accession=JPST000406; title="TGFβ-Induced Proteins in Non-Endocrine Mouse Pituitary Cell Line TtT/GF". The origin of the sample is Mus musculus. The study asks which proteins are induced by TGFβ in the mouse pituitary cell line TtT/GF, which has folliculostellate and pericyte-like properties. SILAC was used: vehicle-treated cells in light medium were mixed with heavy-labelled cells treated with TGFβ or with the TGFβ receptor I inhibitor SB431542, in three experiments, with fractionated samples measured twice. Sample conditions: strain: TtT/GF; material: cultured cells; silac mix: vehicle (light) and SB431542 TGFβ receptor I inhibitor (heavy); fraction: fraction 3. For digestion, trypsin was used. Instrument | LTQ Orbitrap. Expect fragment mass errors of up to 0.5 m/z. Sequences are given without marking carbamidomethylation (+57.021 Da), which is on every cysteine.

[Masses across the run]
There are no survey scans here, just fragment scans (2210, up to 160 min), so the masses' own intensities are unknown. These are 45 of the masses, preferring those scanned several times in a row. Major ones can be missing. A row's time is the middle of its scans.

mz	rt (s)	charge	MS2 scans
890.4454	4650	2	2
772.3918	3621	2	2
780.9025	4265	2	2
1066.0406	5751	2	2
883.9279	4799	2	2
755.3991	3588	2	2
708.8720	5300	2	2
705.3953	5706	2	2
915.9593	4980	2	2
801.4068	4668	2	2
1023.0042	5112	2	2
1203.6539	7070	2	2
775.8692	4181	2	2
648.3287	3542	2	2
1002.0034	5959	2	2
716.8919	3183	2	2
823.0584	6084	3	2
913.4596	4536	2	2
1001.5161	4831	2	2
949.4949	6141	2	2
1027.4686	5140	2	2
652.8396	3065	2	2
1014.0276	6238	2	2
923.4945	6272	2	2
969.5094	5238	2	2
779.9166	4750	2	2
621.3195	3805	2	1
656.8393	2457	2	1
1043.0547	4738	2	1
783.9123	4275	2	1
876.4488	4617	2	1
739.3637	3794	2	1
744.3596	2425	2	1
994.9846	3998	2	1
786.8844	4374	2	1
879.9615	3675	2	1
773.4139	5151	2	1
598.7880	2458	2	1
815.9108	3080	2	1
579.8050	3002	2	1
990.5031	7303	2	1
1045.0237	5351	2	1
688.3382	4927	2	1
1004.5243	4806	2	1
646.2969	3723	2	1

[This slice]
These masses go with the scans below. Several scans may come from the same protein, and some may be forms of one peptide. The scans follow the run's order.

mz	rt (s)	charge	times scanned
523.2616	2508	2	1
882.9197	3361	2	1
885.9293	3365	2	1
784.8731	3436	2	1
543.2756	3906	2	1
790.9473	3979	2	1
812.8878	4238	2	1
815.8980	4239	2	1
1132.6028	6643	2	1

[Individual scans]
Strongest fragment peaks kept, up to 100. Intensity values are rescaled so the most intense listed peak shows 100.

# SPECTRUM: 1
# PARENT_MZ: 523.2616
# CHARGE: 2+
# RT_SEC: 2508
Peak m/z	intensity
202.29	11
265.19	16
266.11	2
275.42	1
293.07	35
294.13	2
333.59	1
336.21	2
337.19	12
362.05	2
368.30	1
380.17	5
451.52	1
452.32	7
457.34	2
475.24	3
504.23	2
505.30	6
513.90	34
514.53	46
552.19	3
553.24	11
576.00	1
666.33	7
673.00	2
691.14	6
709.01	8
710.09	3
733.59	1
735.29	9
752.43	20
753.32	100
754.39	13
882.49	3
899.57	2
Candidate: YESLTDPSK(+6)
Confidence in the match: confident
Protein: Heat shock protein HSP 90-beta (Hsp90ab1, P11499) (or a close relative)
Assigned peaks:
265.19: a2
293.07: b2
337.19: y3
380.17: b3
452.32: y4
475.24: b4-H2O
514.53: parent-H2O++
553.24: y5
666.33: y6
691.14: b6-H2O
735.29: y7-H2O
753.32: y7
754.39: y7 iso1
882.49: y8

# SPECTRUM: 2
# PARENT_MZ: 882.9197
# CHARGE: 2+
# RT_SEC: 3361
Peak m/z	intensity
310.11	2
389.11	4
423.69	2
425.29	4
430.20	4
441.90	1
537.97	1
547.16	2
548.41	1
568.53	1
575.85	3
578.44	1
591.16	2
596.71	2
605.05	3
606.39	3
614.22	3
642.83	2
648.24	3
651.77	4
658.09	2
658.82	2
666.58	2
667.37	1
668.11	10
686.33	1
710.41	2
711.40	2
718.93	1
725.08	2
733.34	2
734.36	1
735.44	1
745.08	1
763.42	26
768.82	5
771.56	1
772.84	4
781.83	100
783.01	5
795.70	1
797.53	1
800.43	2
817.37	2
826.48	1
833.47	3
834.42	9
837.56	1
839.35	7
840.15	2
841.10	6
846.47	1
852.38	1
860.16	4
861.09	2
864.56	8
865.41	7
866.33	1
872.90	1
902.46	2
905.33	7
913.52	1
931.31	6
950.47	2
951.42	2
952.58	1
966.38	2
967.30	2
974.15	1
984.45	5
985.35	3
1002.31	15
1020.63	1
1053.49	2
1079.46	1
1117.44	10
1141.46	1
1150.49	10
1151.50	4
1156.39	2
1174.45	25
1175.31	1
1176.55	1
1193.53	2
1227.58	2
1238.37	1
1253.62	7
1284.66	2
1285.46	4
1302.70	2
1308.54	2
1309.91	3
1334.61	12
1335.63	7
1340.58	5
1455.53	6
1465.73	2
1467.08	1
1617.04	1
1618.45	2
Candidate: MAPYQGPDAAPGALDYK
Confidence in the match: confident
Protein: Alpha-actinin-4 (Actn4, P57780)
Assigned peaks:
310.11: y2
425.29: y3
651.77: y13++
763.42: y7
781.83: y15++
834.42: y8
860.16: b8
861.09: b8 iso1
905.33: y9
931.31: b9
984.45: b10-H2O
1002.31: b10
1117.44: y11
1174.45: y12
1175.31: y12 iso1
1285.46: y13-NH3
1340.58: b14
1455.53: b15

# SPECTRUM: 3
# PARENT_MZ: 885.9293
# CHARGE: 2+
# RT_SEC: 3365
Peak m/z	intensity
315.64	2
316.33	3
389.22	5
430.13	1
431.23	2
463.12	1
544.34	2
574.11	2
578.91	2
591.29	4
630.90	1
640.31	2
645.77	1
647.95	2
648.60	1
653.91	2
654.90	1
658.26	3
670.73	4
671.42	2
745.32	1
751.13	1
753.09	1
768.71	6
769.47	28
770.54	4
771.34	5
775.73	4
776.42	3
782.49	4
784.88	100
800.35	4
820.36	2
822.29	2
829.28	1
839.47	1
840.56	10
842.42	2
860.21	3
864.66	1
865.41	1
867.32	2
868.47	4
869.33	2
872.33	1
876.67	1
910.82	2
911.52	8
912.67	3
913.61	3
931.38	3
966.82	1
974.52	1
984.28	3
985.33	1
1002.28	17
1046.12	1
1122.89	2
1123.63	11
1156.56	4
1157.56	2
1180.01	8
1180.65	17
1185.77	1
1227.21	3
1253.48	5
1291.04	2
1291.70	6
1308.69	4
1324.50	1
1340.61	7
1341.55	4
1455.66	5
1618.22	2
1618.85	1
Against scan 2, the neutral mass is about 6.02 Da heavier. The peaks in common include that scan's b9, b10, b14 and b15. Moved by the same mass: scan 2's y2 to 316.33, y3 to 431.23, y7 to 769.47, y8 to 840.56, y9 to 911.52.
Candidate: MAPYQGPDAAPGALDYK(+6)
Confidence in the match: confident
Protein: Alpha-actinin-4 (Actn4, P57780)
Assigned peaks:
316.33: y2
431.23: y3
544.34: y4
591.29: b5
769.47: y7
770.54: y7 iso1
784.88: y15++
820.36: y16++
840.56: y8
842.42: b8-H2O
911.52: y9
912.67: y9 iso1
931.38: b9
1002.28: b10
1123.63: y11
1156.56: b12
1157.56: b12 iso1
1180.65: y12
1291.70: y13-NH3
1308.69: y13
1340.61: b14
1341.55: b14 iso1
1455.66: b15

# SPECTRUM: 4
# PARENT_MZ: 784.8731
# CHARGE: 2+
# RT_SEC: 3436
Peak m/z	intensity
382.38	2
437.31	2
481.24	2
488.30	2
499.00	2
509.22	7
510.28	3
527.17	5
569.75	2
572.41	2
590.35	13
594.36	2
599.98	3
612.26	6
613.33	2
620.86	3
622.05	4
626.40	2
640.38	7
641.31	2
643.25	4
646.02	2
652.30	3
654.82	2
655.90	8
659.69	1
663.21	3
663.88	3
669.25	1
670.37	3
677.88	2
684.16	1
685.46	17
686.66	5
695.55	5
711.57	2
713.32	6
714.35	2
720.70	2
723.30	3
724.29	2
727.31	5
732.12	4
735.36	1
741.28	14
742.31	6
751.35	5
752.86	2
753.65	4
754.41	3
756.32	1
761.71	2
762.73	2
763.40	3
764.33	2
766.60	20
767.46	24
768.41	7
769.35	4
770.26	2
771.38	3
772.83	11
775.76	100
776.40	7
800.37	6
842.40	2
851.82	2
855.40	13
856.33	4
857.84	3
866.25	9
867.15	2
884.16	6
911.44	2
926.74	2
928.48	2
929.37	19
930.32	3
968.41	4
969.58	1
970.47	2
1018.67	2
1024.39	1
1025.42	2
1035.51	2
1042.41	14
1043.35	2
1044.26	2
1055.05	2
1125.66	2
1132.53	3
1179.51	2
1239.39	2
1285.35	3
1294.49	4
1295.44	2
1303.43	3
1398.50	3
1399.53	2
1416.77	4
Candidate: EEMHLEDSANFIK(+6)
Confidence in the match: confident
Protein: Sarcoplasmic/endoplasmic reticulum calcium ATPase 2 (Atp2a2, O55143)
Assigned peaks:
590.35: y10++
612.26: a5
640.38: b5
641.31: b5 iso1
655.90: y11++
685.46: y6
741.28: a6
751.35: b6-H2O
775.76: parent-H2O++
800.37: y7
866.25: b7-H2O
867.15: b7-H2O iso1
884.16: b7
911.44: y8-H2O
929.37: y8
930.32: y8 iso1
1042.41: b9 or y9
1285.35: b11-H2O
1303.43: b11
1398.50: b12-H2O

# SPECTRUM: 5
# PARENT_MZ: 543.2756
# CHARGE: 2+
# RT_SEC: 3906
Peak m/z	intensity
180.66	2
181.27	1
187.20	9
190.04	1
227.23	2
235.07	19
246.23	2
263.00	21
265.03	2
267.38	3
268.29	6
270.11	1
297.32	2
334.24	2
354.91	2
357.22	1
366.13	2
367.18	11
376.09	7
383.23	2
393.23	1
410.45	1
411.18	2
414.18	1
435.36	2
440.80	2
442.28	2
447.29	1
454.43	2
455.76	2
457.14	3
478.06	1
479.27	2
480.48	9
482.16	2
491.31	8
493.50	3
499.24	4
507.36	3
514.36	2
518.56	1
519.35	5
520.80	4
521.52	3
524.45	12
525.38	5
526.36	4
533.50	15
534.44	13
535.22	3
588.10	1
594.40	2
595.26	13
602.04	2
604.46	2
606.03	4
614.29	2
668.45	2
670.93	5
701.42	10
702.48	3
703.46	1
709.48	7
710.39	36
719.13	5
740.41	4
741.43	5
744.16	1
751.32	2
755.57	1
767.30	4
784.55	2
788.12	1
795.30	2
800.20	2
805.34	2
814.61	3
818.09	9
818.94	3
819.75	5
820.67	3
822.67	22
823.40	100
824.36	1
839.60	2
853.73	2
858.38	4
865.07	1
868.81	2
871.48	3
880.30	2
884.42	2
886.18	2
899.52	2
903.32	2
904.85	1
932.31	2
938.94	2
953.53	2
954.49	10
Candidate: MMLDDIVSR(+6)
Confidence in the match: confident
Protein: Far upstream element-binding protein 2 (Khsrp, Q3U0V1)
Assigned peaks:
235.07: a2
263.00: b2
268.29: y2
367.18: y3
376.09: b3
480.48: y4
491.31: b4
595.26: y5
606.03: b5
701.42: b6-H2O
702.48: b6-H2O iso1
710.39: y6
719.13: b6
805.34: y7-H2O
818.09: b7
818.94: b7 iso1
823.40: y7
824.36: y7 iso1
954.49: y8

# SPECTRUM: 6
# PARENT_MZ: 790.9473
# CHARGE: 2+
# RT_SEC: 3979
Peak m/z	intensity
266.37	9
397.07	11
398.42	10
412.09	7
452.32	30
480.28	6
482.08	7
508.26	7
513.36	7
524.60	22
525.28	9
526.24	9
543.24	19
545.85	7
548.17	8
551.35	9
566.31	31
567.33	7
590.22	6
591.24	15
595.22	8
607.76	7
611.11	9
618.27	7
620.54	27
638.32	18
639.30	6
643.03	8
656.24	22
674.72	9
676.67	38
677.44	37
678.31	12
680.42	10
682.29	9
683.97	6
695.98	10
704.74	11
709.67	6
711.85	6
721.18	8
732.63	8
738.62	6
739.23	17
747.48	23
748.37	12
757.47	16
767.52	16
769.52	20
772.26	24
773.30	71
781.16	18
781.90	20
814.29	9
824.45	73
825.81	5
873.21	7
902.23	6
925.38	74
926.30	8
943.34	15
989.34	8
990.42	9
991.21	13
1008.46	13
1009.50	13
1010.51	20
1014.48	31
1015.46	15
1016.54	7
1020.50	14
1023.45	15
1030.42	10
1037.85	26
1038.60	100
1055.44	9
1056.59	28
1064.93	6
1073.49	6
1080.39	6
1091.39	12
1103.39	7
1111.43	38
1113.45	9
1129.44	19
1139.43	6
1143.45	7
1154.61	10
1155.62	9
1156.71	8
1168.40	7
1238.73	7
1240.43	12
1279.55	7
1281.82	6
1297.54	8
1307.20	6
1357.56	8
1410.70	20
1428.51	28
Candidate: VDQSILTGESVSVIK(+6)
Confidence in the match: confident
Protein: Sarcoplasmic/endoplasmic reticulum calcium ATPase 2 (Atp2a2, O55143) (or a close relative)
Assigned peaks:
266.37: y2
412.09: b4-H2O
452.32: y4
525.28: b5-H2O
543.24: b5
551.35: y5
638.32: y6 or b6-H2O
656.24: b6
683.97: y13++
739.23: b7-H2O
757.47: b7
767.52: y7
781.90: parent-H2O++
814.29: b8
824.45: y8
925.38: y9
926.30: y9 iso1
943.34: b9
1020.50: y10-H2O
1030.42: b10
1038.60: y10
1111.43: b11-H2O
1129.44: b11
1238.73: y12
1297.54: b13-H2O
1410.70: b14-H2O
1428.51: b14

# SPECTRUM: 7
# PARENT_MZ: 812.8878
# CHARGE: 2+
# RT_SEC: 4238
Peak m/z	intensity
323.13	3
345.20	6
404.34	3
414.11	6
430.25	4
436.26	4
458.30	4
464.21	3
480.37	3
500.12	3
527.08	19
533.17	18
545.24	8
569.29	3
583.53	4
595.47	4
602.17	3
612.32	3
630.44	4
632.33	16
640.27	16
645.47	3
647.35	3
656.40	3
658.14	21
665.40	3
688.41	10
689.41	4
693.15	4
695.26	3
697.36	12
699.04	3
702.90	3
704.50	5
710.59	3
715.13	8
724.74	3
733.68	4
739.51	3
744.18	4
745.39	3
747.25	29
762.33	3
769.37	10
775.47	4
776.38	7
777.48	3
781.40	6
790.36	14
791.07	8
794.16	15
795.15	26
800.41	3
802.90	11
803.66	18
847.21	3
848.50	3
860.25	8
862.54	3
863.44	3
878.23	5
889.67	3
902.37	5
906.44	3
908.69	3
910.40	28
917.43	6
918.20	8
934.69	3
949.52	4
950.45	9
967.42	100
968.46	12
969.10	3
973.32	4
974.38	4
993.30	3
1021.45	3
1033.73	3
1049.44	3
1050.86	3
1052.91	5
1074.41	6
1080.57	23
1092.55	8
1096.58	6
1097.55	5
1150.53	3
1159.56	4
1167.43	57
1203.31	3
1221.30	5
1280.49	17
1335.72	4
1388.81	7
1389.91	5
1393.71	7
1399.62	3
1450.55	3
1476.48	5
Candidate: ACLISLGYDVENDR
Confidence in the match: confident
Protein: Alpha-actinin-4 (Actn4, P57780)
Assigned peaks:
345.20: b3
404.34: y3
430.25: a4
458.30: b4
527.08: b5-H2O
533.17: y4
545.24: b5
632.33: y5
640.27: b6-H2O
658.14: b6
688.41: y12-H2O++
697.36: b7-H2O or y12++
715.13: b7
747.25: y6
803.66: parent-H2O++
910.40: y7
950.45: y8-NH3
967.42: y8
968.46: y8 iso1
993.30: b9
1074.41: b10-H2O
1080.57: y9
1092.55: b10
1150.53: y10-NH3
1167.43: y10
1280.49: y11
1335.72: b12
1393.71: y12
1450.55: b13

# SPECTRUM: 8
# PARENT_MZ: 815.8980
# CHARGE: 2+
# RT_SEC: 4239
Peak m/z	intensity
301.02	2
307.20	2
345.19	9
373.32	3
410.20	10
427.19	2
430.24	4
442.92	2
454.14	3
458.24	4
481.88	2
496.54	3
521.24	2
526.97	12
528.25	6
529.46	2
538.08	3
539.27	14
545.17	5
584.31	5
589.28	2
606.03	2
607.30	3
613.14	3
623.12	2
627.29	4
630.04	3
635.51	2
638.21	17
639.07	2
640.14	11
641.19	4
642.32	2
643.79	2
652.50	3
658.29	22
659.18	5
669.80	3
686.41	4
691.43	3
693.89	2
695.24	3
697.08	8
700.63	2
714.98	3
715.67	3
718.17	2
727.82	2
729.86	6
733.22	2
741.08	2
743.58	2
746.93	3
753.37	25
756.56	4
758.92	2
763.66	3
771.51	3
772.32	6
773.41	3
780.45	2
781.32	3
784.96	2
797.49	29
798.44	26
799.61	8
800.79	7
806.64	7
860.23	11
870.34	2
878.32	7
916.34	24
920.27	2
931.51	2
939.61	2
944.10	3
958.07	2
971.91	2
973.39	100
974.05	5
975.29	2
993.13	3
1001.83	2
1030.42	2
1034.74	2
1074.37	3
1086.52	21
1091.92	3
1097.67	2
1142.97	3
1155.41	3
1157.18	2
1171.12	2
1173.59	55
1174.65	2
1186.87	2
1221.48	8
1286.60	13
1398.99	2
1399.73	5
Compared with scan 7, the neutral mass is about 6.02 Da heavier. Shared peaks include scan 7's b3, b4, b5 and b6. Shifted by that mass: that scan's y3 to 410.20, y4 to 539.27, y5 to 638.21, y6 to 753.37, y7 to 916.34.
Candidate: ACLISLGYDVENDR(+6)
Confidence in the match: confident
Protein: Alpha-actinin-4 (Actn4, P57780)
Assigned peaks:
345.19: b3
410.20: y3
430.24: a4
458.24: b4
539.27: y4
545.17: b5
638.21: y5
639.07: y5 iso1
643.79: y11++
658.29: b6
659.18: b6 iso1
753.37: y6
916.34: y7
973.39: y8
1086.52: y9
1173.59: y10
1174.65: y10 iso1
1221.48: b11
1286.60: y11
1399.73: y12

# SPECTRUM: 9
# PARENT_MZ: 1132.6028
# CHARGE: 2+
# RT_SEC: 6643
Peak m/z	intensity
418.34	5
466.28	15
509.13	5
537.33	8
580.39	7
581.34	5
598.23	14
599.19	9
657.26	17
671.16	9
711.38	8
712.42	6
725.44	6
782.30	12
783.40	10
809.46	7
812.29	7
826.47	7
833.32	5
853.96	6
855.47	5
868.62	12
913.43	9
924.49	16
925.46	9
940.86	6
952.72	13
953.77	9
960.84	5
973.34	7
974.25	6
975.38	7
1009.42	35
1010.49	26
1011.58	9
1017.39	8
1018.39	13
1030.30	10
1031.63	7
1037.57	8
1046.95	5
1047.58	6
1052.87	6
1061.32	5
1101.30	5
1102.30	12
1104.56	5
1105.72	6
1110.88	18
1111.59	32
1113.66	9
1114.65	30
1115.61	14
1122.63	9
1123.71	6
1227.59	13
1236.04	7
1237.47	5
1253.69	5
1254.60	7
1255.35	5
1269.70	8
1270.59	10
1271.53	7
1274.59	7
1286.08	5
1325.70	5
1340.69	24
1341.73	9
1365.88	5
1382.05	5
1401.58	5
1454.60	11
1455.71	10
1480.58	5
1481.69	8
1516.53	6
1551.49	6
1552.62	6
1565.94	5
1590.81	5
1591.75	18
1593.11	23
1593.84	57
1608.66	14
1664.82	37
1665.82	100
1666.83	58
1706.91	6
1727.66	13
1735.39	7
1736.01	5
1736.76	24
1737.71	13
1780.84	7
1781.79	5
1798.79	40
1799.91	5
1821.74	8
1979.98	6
Candidate: MVLVDLPGVINTVTSGMAPDTK(+6)
Confidence in the match: confident
Protein: Dynamin-like GTPase OPA1, mitochondrial (Opa1, P58281)
Assigned peaks:
466.28: y4
537.33: y5
711.38: y14-H2O++
725.44: y7
812.29: y8
853.96: y17++
913.43: y9
924.49: b9
925.46: b9 iso1
1037.57: b10
1113.66: y11
1227.59: y12
1340.69: y13
1341.73: y13 iso1
1593.84: y16
1706.91: y17
1780.84: b18-H2O
1781.79: b18-H2O iso1
1798.79: b18
1799.91: b18 iso1

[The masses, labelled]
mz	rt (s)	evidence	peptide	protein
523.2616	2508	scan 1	YESLTDPSK(+6)	Hsp90ab1 (or a close relative)
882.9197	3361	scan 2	MAPYQGPDAAPGALDYK	Actn4
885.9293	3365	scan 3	MAPYQGPDAAPGALDYK(+6)	Actn4
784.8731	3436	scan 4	EEMHLEDSANFIK(+6)	Atp2a2
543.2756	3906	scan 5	MMLDDIVSR(+6)	Khsrp
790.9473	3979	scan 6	VDQSILTGESVSVIK(+6)	Atp2a2 (or a close relative)
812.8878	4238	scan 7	ACLISLGYDVENDR	Actn4
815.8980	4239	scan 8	ACLISLGYDVENDR(+6)	Actn4
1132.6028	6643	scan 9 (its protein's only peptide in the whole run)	MVLVDLPGVINTVTSGMAPDTK(+6)	Opa1 (rests on one peptide)

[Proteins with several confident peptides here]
- Scans 2, 3, 7 and 8: 2 peptides of Alpha-actinin-4 (Actn4, P57780). These scans cover residues 793-806 and 884-900 of its 912 residues.
- Scans 4 and 6: 2 peptides of Sarcoplasmic/endoplasmic reticulum calcium ATPase 2 (Atp2a2, O55143). These scans cover residues 175-189 and 573-585 of its 1044 residues. 1 of the peptides could also come from a close relative.